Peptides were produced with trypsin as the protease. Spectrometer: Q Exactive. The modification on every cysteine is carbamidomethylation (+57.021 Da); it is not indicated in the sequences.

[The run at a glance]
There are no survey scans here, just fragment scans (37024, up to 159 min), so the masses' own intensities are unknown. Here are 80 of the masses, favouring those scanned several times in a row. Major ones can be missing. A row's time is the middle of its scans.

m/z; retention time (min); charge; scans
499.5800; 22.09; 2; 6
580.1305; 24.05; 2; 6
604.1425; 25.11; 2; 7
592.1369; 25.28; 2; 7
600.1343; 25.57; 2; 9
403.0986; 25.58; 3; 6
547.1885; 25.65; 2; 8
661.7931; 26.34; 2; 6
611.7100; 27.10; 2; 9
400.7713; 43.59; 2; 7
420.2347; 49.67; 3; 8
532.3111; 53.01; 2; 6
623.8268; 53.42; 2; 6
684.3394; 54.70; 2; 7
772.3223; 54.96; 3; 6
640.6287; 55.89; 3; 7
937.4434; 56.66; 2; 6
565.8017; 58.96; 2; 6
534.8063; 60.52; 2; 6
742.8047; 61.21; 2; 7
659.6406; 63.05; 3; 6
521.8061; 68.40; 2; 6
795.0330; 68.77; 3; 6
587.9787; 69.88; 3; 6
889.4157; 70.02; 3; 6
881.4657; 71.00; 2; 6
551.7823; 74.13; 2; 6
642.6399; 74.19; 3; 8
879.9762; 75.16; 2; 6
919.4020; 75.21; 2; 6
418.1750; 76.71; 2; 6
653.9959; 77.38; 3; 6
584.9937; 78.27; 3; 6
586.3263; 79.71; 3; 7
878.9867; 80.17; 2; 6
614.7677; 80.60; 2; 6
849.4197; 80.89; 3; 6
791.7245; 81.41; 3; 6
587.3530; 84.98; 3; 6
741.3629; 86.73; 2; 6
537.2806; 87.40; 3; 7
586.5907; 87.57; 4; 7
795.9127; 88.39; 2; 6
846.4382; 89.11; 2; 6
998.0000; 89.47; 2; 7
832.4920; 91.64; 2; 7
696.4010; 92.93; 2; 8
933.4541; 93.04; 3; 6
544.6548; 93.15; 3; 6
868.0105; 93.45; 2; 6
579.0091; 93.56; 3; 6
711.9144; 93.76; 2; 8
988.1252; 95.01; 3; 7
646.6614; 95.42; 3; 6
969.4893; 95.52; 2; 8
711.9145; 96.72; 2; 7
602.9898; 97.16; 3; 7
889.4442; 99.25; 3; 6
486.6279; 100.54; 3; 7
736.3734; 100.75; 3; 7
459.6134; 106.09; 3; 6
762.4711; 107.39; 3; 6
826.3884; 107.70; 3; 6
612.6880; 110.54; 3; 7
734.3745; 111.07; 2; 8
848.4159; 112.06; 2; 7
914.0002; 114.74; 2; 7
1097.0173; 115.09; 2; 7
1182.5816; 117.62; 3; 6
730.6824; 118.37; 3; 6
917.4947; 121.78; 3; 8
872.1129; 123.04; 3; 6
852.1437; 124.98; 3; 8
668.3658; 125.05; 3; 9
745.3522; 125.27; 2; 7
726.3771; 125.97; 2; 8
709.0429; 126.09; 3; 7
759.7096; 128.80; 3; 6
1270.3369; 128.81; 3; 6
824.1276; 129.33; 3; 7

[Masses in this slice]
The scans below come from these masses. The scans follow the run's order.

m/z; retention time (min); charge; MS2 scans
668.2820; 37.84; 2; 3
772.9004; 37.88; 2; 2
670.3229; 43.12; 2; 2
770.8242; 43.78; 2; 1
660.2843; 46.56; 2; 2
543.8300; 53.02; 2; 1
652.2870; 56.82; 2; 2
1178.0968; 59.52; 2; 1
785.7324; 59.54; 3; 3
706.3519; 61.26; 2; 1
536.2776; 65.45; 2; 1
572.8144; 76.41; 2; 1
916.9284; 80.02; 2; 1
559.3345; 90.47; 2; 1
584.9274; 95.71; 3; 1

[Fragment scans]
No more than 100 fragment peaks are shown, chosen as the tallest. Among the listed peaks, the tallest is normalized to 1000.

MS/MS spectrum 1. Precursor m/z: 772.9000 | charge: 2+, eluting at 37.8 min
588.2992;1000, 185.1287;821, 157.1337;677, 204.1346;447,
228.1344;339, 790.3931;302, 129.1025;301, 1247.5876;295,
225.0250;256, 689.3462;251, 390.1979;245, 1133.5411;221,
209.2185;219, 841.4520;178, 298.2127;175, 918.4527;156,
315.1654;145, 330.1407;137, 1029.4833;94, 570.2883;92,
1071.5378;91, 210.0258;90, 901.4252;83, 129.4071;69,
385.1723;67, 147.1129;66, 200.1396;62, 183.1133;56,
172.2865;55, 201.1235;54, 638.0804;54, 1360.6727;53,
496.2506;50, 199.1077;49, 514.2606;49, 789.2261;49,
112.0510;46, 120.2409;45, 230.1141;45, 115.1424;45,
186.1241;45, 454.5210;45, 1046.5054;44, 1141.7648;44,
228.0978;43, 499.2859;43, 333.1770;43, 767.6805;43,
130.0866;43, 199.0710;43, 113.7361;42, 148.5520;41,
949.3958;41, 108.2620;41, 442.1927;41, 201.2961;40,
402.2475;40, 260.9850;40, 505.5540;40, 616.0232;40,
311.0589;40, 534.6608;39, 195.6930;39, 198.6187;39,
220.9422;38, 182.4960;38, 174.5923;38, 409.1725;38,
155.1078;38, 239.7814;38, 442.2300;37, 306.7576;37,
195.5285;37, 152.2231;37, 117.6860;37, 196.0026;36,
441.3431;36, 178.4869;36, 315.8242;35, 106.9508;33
Explained peaks: y1 147.1129, y2 204.1346, y3 333.1770, y4 390.1979, y6 588.2992, y7 689.3462, y8 790.3931, y9 918.4527, y10 1046.5054, y11 1133.5411, y12 1247.5876, y13 1360.6727, b2 185.1287, b3 298.2127, b5 499.2859, y1-H2O 129.1025, y1-NH3 130.0866, y2-H2O 186.1241, y3-H2O 315.1654, y6-H2O 570.2883, y9-NH3 901.4252, y10-NH3 1029.4833, a2 157.1337, internal TP 199.1077, internal LN-CO 200.1396, internal LN 228.1344, internal QT 230.1141, internal NSQ 330.1407, internal PTGE 385.1723, internal PTGEG 442.1927
Ranked matches:
- AILNSQQTTPTGEGK [0.99]

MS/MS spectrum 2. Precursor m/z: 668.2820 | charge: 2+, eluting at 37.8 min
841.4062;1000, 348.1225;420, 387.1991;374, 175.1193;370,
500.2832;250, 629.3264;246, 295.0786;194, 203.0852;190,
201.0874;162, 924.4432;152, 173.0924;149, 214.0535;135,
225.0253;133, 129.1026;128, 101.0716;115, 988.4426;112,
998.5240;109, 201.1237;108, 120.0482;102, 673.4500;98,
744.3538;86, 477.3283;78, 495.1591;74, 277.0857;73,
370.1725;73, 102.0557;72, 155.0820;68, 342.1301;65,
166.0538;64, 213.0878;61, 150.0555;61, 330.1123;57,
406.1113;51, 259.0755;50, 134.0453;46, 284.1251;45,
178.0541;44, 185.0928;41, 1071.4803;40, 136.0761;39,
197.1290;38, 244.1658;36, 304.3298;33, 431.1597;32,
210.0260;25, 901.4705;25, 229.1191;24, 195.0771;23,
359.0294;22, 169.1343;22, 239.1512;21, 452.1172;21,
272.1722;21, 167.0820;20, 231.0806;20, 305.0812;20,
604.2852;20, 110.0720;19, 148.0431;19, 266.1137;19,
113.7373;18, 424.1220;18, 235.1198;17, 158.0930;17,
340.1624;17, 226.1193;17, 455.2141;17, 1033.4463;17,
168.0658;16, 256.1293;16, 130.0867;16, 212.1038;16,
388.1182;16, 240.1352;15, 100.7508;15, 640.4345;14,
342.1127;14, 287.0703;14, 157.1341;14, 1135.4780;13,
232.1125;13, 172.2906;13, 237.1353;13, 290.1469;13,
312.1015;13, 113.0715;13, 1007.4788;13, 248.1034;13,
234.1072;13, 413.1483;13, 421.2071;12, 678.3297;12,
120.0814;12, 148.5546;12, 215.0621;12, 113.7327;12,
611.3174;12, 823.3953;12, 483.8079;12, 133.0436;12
Explained peaks: y1 175.1193, y2 290.1469, y3 387.1991, y4 500.2832, y5 629.3264, y6 744.3538, y7 841.4062, y7 2+ 421.2071, y8 988.4426, y9 1135.4780, b2 201.0874, b3 348.1225, b4 495.1591, y1-NH3 158.0930, y3-NH3 370.1725, y5-H2O 611.3174, y7-H2O 823.3953, y8-CH4SO 924.4432, y9-CH4SO 1071.4803, b3-CH4SO 284.1251, b3-H2O 330.1123, b4-CH4SO 431.1597, a2 173.0924, internal PD-CO 185.0928, internal PD 213.0878, internal EM[+15.9949]-H2O 259.0755, internal EM[+15.9949] 277.0857, internal M[+15.9949]M[+15.9949] 295.0786, internal PDE 342.1301, internal EM[+15.9949]M[+15.9949]-H2O 406.1113, internal EM[+15.9949]M[+15.9949] 424.1220, internal PDEL 455.2141, E immonium 102.0557
Ranked matches:
- AEM[+15.9949]M[+15.9949]PDELPDR [0.99]

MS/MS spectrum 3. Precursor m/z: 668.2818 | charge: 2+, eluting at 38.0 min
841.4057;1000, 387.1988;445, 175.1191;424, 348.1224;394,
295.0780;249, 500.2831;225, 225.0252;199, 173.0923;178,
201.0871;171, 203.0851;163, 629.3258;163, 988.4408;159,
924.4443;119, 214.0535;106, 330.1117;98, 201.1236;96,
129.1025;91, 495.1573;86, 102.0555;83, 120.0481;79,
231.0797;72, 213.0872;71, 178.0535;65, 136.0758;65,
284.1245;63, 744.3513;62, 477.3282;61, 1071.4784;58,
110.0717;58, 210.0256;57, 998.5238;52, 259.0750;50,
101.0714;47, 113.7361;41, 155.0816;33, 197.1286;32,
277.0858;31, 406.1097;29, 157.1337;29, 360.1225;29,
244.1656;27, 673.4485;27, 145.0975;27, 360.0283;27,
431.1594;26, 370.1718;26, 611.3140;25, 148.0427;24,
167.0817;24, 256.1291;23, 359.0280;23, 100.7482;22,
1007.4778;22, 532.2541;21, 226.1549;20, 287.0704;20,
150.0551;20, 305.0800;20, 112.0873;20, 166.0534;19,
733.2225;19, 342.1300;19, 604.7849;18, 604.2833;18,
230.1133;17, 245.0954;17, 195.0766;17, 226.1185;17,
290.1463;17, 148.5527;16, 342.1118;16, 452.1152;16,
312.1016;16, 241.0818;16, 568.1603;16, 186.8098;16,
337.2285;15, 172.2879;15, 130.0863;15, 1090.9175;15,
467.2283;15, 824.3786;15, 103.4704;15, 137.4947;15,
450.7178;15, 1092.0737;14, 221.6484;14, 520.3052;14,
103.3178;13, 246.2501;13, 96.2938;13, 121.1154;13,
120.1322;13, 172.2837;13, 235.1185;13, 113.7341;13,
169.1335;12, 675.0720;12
Same precursor as scan 2 and at about the same time. The peaks in common include scan 2's y1, y2, y3, y4, y5, y6, y7 and y8.
Explained peaks: y1 175.1191, y2 290.1463, y3 387.1988, y4 500.2831, y5 629.3258, y6 744.3513, y7 841.4057, y8 988.4408, b2 201.0871, b3 348.1224, b4 495.1573, y3-NH3 370.1718, y5-H2O 611.3140, y7-NH3 824.3786, y8-CH4SO 924.4443, y9-CH4SO 1071.4784, b3-CH4SO 284.1245, b3-H2O 330.1117, b4-CH4SO 431.1594, a2 173.0923, internal PD 213.0872, internal M[+15.9949]P 245.0954, internal EM[+15.9949]-H2O 259.0750, internal EM[+15.9949] 277.0858, internal M[+15.9949]M[+15.9949] 295.0780, internal PDE 342.1300, internal M[+15.9949]PD 360.1225, E immonium 102.0555, R-NH3 immonium 112.0873
Ranked matches:
- AEM[+15.9949]M[+15.9949]PDELPDR [0.99]

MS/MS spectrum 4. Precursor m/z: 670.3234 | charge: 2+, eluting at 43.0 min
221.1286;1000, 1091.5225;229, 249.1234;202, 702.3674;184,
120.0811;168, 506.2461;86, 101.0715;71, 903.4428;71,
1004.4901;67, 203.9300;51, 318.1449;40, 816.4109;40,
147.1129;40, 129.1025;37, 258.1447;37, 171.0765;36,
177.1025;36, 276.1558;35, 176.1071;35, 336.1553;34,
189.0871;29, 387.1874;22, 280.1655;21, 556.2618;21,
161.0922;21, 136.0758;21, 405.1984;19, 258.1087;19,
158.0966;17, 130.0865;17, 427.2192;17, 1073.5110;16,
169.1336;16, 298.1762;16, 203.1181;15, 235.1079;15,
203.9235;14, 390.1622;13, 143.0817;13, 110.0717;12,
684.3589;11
Explained peaks: y1 147.1129, y2 276.1558, y3 405.1984, y4 506.2461, y6 702.3674, y7 816.4109, y8 903.4428, y9 1004.4901, y10 1091.5225, b2 249.1234, b3 336.1553, y1-H2O 129.1025, y1-NH3 130.0865, y2-H2O 258.1447, y3-H2O 387.1874, y6-H2O 684.3589, y10-H2O 1073.5110, b3-H2O 318.1449, a2 221.1286, internal ST-CO 161.0922, internal ST-H2O 171.0765, internal ST 189.0871, internal FS 235.1079, internal PVT-H2O 280.1655, internal PVT 298.1762, internal STSN 390.1622, internal PVTE 427.2192, internal PVTEE 556.2618, F immonium 120.0811
Ranked matches:
- TFSTSNPVTEEK [0.99]

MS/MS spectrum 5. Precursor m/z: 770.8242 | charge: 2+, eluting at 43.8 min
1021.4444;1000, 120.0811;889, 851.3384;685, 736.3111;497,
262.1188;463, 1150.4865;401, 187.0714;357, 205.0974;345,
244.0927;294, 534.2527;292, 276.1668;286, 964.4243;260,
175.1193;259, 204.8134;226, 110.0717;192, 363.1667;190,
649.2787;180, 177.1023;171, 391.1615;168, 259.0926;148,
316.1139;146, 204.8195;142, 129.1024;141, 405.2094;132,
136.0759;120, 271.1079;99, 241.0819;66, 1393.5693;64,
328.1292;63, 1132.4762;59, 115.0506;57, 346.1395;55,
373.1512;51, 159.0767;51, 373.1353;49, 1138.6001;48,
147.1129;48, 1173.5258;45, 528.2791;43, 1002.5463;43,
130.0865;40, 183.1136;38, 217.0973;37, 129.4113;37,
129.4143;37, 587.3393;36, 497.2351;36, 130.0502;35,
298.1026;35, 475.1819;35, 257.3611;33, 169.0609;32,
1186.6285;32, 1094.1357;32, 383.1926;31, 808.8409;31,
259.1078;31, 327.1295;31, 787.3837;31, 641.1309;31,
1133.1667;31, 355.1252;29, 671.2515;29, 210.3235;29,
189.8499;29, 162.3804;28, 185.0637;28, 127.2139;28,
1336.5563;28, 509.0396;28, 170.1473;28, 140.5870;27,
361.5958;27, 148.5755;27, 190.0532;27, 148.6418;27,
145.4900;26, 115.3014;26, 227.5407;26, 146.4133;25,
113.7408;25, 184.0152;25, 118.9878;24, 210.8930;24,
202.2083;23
Explained peaks: y1 175.1193, y2 276.1668, y3 405.2094, y4 534.2527, y5 649.2787, y6 736.3111, y7 851.3384, y8 964.4243, y9 1021.4444, y10 1150.4865, y12 1336.5563, y13 1393.5693, b2 205.0974, b3 262.1188, b4 391.1615, y10-H2O 1132.4762, b4-H2O 373.1512, a2 177.1023, a4 363.1667, internal GG 115.0506, internal GE-CO 159.0767, internal GE-H2O 169.0609, internal GE 187.0714, internal EE-H2O 241.0819, internal GGE 244.0927, internal EE 259.0926, internal GEE-H2O 298.1026, internal GEE 316.1139, internal GGEE 373.1353, F immonium 120.0811
Ranked matches:
- FGGEEGLDSDEETR [0.99]

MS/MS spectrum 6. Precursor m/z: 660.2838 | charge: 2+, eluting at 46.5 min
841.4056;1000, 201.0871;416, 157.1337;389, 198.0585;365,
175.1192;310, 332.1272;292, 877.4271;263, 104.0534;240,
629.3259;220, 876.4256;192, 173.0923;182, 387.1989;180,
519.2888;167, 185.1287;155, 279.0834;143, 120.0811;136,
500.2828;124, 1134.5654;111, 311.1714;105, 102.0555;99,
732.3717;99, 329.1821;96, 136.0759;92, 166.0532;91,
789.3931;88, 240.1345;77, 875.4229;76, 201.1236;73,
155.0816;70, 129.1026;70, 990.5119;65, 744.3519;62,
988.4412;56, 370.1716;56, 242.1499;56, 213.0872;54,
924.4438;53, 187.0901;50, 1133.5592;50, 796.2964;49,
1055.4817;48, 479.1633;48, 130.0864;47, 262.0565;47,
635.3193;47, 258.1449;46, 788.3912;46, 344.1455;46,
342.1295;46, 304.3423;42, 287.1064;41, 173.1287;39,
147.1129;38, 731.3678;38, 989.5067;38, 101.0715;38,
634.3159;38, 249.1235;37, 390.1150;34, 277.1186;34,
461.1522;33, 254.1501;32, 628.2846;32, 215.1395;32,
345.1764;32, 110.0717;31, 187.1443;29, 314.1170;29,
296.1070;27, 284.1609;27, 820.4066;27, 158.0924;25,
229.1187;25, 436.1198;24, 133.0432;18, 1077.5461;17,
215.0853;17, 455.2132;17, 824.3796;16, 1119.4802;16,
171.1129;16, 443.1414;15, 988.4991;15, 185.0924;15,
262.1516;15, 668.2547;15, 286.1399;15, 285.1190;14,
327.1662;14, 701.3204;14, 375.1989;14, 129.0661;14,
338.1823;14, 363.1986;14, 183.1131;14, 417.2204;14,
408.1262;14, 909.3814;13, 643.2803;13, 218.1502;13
Compared with scan 3, this peptide measures about 16.00 Da lighter. Shared peaks include that scan's b2, y1, y3, y4, y5, y6, y7 and y8. Moved by the same mass: scan 3's b3 to 332.1272, b4 to 479.1633.
Explained peaks: y1 175.1192, y3 387.1989, y4 500.2828, y5 629.3259, y6 744.3519, y7 841.4056, y8 988.4412, y9 1119.4802, b2 201.0871, b3 332.1272, b4 479.1633, y1-NH3 158.0924, y3-NH3 370.1716, y7-NH3 824.3796, y8-CH4SO 924.4438, y9-CH4SO 1055.4817, b3-H2O 314.1170, b4-H2O 461.1522, a2 173.0923, parent-CH4SO 2+ 628.2846, internal PD-CO 185.0924, internal PD 213.0872, internal MM[+15.9949] 279.0834, internal PDE 342.1295, internal EMM[+15.9949]-H2O 390.1150, internal EMM[+15.9949] 408.1262, internal PDEL 455.2132, E immonium 102.0555, M immonium 104.0534
Ranked matches:
- AEMM[+15.9949]PDELPDR [0.99]

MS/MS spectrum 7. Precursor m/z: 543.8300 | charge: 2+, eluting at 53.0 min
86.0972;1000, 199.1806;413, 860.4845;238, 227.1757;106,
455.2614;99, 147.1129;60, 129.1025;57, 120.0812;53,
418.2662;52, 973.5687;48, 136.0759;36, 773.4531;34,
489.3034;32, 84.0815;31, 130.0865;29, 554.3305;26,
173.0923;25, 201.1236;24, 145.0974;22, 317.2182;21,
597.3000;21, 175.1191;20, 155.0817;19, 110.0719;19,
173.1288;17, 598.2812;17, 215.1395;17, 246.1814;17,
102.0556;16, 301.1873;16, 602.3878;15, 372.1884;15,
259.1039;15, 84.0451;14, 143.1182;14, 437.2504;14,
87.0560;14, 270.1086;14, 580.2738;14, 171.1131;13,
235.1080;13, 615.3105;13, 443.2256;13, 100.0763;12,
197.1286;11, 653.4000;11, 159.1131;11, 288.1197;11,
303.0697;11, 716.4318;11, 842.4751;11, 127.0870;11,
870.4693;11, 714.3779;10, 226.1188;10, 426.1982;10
Explained peaks: y1 147.1129, y2 246.1814, y3 317.2182, y4 418.2662, y5 489.3034, y6 602.3878, y7 716.4318, y8 773.4531, y9 860.4845, y10 973.5687, b2 227.1757, y1-H2O 129.1025, y1-NH3 130.0865, y9-H2O 842.4751, a2 199.1806, internal AV-CO 143.1182, internal AT-CO 145.0974, internal AT-H2O 155.0817, internal AV 171.1131, internal AT 173.0923, internal LS-CO 173.1288, internal LS 201.1236, internal SGN 259.1039, internal LSGN 372.1884, K-NH3 immonium 84.0815, L/I immonium 86.0972, N immonium 87.0560
Ranked matches:
- ILSGNLATAVK [0.99]

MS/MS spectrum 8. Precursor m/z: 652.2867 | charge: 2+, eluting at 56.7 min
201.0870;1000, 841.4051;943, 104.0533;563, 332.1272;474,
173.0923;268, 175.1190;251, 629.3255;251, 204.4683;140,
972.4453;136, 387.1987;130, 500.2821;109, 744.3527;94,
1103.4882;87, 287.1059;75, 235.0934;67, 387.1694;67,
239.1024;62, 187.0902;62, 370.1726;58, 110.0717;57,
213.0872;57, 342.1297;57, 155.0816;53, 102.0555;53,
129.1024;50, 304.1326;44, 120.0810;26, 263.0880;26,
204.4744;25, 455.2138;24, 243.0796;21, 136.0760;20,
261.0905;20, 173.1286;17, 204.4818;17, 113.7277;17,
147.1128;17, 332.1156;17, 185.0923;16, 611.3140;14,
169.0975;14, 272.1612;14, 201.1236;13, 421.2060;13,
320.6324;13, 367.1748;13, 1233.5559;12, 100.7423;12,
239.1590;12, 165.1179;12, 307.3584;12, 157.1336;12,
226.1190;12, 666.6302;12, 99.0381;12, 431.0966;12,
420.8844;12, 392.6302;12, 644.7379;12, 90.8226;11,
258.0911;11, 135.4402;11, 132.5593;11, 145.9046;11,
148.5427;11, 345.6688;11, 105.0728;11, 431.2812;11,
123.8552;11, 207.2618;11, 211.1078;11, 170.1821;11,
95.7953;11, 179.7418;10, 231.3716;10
Compared with scan 6, this peptide measures about 15.99 Da lighter. Shared peaks include that scan's b2, b3, y1, y3, y4, y5, y6 and y7. Shifted by that mass: that scan's y8 to 972.4453, y9 to 1103.4882.
Explained peaks: y1 175.1190, y3 387.1987, y4 500.2821, y5 629.3255, y6 744.3527, y7 841.4051, y7 2+ 421.2060, y8 972.4453, y9 1103.4882, b2 201.0870, b3 332.1272, y3-NH3 370.1726, y5-H2O 611.3140, a2 173.0923, a3 304.1326, internal PD-CO 185.0923, internal PD 213.0872, internal MM-CO 235.0934, internal EM-H2O 243.0796, internal EM 261.0905, internal MM 263.0880, internal PDE 342.1297, internal PDEL 455.2138, E immonium 102.0555, M immonium 104.0533
Ranked matches:
- AEMMPDELPDR [0.99]

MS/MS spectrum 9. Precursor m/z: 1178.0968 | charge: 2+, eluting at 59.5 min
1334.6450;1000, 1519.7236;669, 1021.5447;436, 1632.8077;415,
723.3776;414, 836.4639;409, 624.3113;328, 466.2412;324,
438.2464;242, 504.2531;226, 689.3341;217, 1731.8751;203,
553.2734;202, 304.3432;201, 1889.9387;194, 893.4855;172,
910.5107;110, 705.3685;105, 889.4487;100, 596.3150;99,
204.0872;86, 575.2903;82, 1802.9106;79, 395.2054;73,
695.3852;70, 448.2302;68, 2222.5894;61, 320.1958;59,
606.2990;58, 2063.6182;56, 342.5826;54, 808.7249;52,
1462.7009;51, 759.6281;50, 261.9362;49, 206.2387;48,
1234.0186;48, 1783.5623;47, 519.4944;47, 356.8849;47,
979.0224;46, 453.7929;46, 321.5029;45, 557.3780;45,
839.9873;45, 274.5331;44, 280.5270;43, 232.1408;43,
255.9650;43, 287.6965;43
Explained peaks: y2 232.1408, y5 504.2531, y6 575.2903, y7 689.3341, y9 889.4487, y13 1334.6450, y14 1462.7009, y15 1519.7236, y16 1632.8077, y17 1731.8751, y18 1802.9106, y19 1889.9387, b5 466.2412, b6 553.2734, b7 624.3113, b8 723.3776, b9 836.4639, b10 893.4855, b11 1021.5447, b5-H2O 448.2302, b7-H2O 606.2990, b8-H2O 705.3685, a5 438.2464, a7 596.3150, a8 695.3852, internal GLHS 395.2054
Ranked matches:
- GTGLHSAVLGQPNSFTVNASNAGR [0.99]

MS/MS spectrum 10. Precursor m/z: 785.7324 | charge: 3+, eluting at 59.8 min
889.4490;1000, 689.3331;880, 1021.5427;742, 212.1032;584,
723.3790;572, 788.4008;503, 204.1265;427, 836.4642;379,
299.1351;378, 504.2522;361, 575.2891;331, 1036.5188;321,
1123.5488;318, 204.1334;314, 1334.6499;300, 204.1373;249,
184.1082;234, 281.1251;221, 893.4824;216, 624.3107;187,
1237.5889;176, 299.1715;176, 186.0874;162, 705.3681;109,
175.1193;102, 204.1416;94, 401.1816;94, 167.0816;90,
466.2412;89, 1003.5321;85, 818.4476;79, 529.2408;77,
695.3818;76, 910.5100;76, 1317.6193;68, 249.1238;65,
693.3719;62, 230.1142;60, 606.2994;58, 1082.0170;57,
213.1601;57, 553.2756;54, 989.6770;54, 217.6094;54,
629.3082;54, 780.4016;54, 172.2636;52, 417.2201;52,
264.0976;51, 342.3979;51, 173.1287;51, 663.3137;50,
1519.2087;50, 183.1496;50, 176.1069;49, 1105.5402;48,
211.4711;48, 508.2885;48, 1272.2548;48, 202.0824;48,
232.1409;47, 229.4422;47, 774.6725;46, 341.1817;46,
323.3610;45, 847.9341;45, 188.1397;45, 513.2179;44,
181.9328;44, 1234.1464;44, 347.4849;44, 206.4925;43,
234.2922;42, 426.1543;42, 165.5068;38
The same neutral mass as scan 9, at another charge and at about the same time. The peaks in common include scan 9's b10, b11, y2, y5, y6, y7, y9 and y13.
Explained peaks: y1 175.1193, y2 232.1409, y4 417.2201, y5 504.2522, y6 575.2891, y7 689.3331, y8 788.4008, y9 889.4490, y10 1036.5188, y11 1123.5488, y12 1237.5889, y13 1334.6499, b5 466.2412, b6 553.2756, b7 624.3107, b8 723.3790, b9 836.4642, b10 893.4824, b11 1021.5427, y11-H2O 1105.5402, y13-NH3 1317.6193, b7-H2O 606.2994, b8-H2O 705.3681, b9-H2O 818.4476, b11-H2O 1003.5321, a8 695.3818, internal PN-CO 184.1082, internal GQ 186.0874, internal NS 202.0824, internal PN 212.1032, internal VL 213.1601, internal FT 249.1238, internal PNS-H2O 281.1251, internal PNS 299.1351, internal LGQ 299.1715
Ranked matches:
- GTGLHSAVLGQPNSFTVNASNAGR [0.99]

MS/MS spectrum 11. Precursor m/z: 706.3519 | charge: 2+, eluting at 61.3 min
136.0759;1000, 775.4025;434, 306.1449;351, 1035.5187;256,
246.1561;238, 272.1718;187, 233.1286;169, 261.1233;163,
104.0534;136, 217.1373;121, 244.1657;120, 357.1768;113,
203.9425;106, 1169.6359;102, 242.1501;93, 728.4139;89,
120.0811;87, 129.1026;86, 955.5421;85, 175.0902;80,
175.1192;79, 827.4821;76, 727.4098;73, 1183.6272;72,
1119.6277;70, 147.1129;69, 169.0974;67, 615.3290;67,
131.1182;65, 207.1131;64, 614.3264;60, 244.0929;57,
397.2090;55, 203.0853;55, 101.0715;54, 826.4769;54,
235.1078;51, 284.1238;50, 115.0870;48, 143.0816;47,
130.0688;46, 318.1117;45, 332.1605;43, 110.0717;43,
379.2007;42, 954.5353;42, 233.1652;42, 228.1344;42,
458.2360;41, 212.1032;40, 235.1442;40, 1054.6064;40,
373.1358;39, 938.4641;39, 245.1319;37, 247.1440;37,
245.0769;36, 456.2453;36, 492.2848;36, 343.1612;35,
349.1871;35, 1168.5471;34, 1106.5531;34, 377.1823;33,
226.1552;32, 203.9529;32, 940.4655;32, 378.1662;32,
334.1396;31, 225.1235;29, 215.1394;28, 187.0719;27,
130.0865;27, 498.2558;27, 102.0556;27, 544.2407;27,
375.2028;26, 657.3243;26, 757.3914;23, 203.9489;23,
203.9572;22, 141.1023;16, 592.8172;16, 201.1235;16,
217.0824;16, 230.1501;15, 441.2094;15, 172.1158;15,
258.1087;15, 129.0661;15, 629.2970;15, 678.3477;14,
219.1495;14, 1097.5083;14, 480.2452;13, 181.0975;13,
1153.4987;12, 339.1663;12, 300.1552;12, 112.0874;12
Explained peaks: y1 147.1129, y3 379.2007, y4 492.2848, y6 678.3477, y7 775.4025, y8 938.4641, y9 1035.5187, y10 1106.5531, b2 143.0816, b3 306.1449, b4 377.1823, y1-H2O 129.1026, y1-NH3 130.0865, y2-NH3 261.1233, y7-H2O 757.3914, a2 115.0870, a4 349.1871, internal PGE 284.1238, internal GEI 300.1552, internal YAP 332.1605, internal PGEI 397.2090, internal PGEIT 498.2558, internal PYPGE 544.2407, internal PGEITM 629.2970, internal PYPGEI 657.3243, E immonium 102.0556, M immonium 104.0534, Y immonium 136.0759
Ranked matches:
- AAYAPYPGEITMK [0.99]

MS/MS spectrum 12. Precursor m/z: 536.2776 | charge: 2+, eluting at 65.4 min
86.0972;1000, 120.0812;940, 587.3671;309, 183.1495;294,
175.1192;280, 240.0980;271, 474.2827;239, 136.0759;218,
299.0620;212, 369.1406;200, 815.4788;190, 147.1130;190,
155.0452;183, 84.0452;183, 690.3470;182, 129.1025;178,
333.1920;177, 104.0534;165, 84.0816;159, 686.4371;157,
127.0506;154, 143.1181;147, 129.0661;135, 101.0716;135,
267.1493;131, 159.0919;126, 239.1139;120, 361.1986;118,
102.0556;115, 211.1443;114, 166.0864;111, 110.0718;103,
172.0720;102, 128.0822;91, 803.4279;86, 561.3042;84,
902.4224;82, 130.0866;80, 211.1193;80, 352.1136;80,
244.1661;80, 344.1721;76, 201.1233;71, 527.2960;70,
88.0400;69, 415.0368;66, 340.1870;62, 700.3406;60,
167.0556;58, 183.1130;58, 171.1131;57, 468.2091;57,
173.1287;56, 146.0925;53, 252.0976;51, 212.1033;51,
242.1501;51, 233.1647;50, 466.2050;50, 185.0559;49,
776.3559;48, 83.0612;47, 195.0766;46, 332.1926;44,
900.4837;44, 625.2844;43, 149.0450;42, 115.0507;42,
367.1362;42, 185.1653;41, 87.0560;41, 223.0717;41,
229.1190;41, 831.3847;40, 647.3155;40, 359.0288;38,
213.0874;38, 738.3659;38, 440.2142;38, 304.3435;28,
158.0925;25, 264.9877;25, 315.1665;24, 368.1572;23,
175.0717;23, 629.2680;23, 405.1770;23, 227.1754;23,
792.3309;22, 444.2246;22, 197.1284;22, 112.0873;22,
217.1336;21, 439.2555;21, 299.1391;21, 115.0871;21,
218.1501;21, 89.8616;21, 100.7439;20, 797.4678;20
Explained peaks: y1 147.1130, y2 333.1920, y4 561.3042, y5 690.3470, y6 803.4279, y7 900.4837, b2 172.0720, y1-H2O 129.1025, y1-NH3 130.0866, y3-H2O 444.2246, b2-NH3 155.0452, b3-NH3 252.0976, internal PLE 340.1870, internal PLEV 439.2555, E-H2O immonium 84.0452, K-NH3 immonium 84.0816, L/I immonium 86.0972, N immonium 87.0560, E immonium 102.0556, W immonium 159.0919
Ranked matches:
- GNPLEVEWK [0.90]

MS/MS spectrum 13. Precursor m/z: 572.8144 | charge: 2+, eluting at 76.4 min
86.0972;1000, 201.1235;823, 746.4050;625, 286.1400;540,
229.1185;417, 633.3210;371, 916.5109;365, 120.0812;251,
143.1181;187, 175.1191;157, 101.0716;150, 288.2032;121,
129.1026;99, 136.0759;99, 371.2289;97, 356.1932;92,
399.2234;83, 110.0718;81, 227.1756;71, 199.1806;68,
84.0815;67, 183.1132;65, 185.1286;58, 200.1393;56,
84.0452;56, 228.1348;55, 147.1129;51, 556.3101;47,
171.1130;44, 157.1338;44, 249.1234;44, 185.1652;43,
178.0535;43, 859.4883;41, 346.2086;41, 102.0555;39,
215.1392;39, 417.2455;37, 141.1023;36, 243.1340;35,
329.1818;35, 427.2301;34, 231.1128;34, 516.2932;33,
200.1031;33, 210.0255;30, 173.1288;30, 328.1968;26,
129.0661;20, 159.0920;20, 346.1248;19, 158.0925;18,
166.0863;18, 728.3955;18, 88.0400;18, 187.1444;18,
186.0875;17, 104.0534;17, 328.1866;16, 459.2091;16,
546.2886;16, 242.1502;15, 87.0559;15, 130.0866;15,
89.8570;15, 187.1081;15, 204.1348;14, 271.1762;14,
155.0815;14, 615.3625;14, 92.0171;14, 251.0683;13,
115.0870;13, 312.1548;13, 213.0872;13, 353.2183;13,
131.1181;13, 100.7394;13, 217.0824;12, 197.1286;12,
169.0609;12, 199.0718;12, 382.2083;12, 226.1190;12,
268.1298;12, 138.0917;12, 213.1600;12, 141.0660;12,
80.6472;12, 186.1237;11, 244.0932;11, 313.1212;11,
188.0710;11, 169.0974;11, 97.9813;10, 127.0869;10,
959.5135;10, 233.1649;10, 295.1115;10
Explained peaks: y1 175.1191, y2 288.2032, y3 417.2455, y4 546.2886, y5 633.3210, y6 746.4050, y7 859.4883, y8 916.5109, b2 229.1185, b3 286.1400, b4 399.2234, y1-NH3 158.0925, y2-NH3 271.1762, b3-H2O 268.1298, a1 88.0400, a2 201.1235, a4 371.2289, internal LG-CO 143.1181, internal LG 171.1130, internal SE-H2O 199.0718, internal II-CO 199.1806, internal EL-CO 215.1392, internal SE 217.0824, internal II 227.1756, internal EL 243.1340, internal SEE 346.1248, internal ISEE 459.2091, E-H2O immonium 84.0452, L/I immonium 86.0972, E immonium 102.0555
Ranked matches:
- DLGIISEELR [0.99]

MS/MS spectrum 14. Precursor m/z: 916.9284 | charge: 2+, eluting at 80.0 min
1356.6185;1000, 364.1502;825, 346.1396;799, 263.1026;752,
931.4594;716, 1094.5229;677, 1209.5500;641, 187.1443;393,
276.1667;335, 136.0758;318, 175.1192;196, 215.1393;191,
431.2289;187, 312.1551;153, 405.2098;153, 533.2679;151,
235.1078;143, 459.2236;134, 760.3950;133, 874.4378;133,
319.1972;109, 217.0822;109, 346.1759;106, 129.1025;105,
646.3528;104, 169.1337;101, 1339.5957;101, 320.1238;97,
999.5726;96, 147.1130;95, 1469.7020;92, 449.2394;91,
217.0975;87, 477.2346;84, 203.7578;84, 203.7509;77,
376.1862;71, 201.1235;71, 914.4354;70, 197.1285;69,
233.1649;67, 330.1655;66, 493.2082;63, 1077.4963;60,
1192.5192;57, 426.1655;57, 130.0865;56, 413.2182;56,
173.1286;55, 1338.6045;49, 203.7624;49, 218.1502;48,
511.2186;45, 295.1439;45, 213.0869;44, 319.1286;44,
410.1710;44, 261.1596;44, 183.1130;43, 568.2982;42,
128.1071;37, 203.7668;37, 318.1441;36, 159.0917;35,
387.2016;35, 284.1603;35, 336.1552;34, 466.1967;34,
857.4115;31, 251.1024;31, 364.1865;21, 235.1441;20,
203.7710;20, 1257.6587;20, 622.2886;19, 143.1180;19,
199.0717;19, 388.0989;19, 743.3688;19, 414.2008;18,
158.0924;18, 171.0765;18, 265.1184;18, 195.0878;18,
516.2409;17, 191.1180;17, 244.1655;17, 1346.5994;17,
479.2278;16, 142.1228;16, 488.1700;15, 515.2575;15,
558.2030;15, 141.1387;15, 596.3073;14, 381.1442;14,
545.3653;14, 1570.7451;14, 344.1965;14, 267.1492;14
Explained peaks: y1 175.1192, y2 276.1667, y3 405.2098, y4 533.2679, y5 646.3528, y6 760.3950, y7 874.4378, y8 931.4594, y9 1094.5229, y10 1209.5500, y11 1356.6185, y12 1469.7020, y13 1570.7451, b2 263.1026, b3 364.1502, b4 477.2346, y1-NH3 158.0924, y3-H2O 387.2016, y4-H2O 515.2575, y4-NH3 516.2409, y6-NH3 743.3688, y7-NH3 857.4115, y8-NH3 914.4354, y9-NH3 1077.4963, y10-NH3 1192.5192, y11-H2O 1338.6045, y11-NH3 1339.5957, b3-H2O 346.1396, b4-H2O 459.2236, a2 235.1078, a3 336.1552, a4 449.2394, internal TI-CO 187.1443, internal TI-H2O 197.1285, internal DT-H2O 199.0717, internal TI 215.1393, internal DT 217.0822, internal IF-CO 233.1649, internal IF 261.1596, internal DTI-H2O 312.1551, internal DTI 330.1655, internal IFD 376.1862, internal FDY 426.1655, Y immonium 136.0758
Ranked matches:
- FDTIFDYGNNLQETR [0.99]

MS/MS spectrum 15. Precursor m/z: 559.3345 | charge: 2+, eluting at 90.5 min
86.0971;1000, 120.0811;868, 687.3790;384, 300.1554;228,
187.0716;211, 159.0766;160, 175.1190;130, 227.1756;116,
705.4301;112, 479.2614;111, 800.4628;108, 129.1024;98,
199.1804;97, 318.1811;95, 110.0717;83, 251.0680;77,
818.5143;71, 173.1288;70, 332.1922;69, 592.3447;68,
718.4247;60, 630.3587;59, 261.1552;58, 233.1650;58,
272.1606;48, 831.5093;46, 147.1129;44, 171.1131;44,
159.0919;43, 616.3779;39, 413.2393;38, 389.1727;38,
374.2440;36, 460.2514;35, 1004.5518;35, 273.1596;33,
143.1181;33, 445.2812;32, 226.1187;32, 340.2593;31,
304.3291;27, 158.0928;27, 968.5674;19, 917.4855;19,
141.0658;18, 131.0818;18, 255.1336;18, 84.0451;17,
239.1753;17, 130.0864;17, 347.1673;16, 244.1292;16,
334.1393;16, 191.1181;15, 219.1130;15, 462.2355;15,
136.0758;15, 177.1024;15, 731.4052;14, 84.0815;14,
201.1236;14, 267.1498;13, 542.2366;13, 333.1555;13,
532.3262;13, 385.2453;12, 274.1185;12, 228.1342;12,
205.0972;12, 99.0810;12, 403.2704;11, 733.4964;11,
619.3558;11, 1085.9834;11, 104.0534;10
Explained peaks: y1 147.1129, y2 261.1552, y3 332.1922, y4 479.2614, y5 592.3447, y6 705.4301, y7 818.5143, b2 187.0716, b3 300.1554, b4 413.2393, y1-H2O 129.1024, y1-NH3 130.0864, y2-NH3 244.1292, y4-NH3 462.2355, a2 159.0766, a3 272.1606, a4 385.2453, internal FA-CO 191.1181, internal LI-CO 199.1804, internal FA 219.1130, internal LI 227.1756, internal FAN 333.1555, internal LIL 340.2593, internal LIF 374.2440, internal LIFA 445.2812, K-NH3 immonium 84.0815, L/I immonium 86.0971, F immonium 120.0811
Ranked matches:
- DALILIFANK [0.99]

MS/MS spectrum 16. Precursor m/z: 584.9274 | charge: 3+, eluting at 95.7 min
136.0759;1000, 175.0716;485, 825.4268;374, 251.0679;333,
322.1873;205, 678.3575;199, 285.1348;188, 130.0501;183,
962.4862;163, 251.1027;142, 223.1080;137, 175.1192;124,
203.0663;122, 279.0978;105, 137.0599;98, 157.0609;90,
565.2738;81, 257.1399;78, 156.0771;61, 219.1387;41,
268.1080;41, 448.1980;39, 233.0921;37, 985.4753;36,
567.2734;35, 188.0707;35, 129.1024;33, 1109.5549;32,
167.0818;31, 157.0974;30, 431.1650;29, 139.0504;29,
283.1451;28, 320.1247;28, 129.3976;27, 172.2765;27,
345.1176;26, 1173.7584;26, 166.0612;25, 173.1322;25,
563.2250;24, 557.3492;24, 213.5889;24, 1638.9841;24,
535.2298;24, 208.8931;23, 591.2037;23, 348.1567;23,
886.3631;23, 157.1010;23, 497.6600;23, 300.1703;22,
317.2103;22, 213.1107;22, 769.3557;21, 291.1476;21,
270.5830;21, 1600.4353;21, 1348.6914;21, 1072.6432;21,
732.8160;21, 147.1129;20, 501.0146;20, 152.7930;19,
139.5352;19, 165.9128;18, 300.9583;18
Explained peaks: y1 175.1192, y2 322.1873, y4 565.2738, y5 678.3575, y6 825.4268, y7 962.4862, y8 1109.5549, b2 203.0663, a2 175.0716, internal SY-CO 223.1080, internal SY-H2O 233.0921, internal SY 251.1027, internal FH-CO 257.1399, internal YD 279.0978, internal FH 285.1348, internal YFH 448.1980, internal DYFH 563.2250, Y immonium 136.0759
Ranked matches:
- DSYDYFHFLNEFR [0.99]

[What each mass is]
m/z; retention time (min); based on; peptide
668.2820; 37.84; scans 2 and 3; AEM[+15.9949]M[+15.9949]PDELPDR
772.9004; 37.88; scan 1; AILNSQQTTPTGEGK
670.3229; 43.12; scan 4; TFSTSNPVTEEK
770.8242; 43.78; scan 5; FGGEEGLDSDEETR
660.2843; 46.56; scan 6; AEMM[+15.9949]PDELPDR
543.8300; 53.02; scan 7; ILSGNLATAVK
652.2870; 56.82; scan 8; AEMMPDELPDR
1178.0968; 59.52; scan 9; GTGLHSAVLGQPNSFTVNASNAGR
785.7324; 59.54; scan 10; GTGLHSAVLGQPNSFTVNASNAGR
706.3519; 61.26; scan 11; AAYAPYPGEITMK
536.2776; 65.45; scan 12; GNPLEVEWK
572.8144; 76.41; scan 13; DLGIISEELR
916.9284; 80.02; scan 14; FDTIFDYGNNLQETR
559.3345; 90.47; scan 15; DALILIFANK
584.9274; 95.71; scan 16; DSYDYFHFLNEFR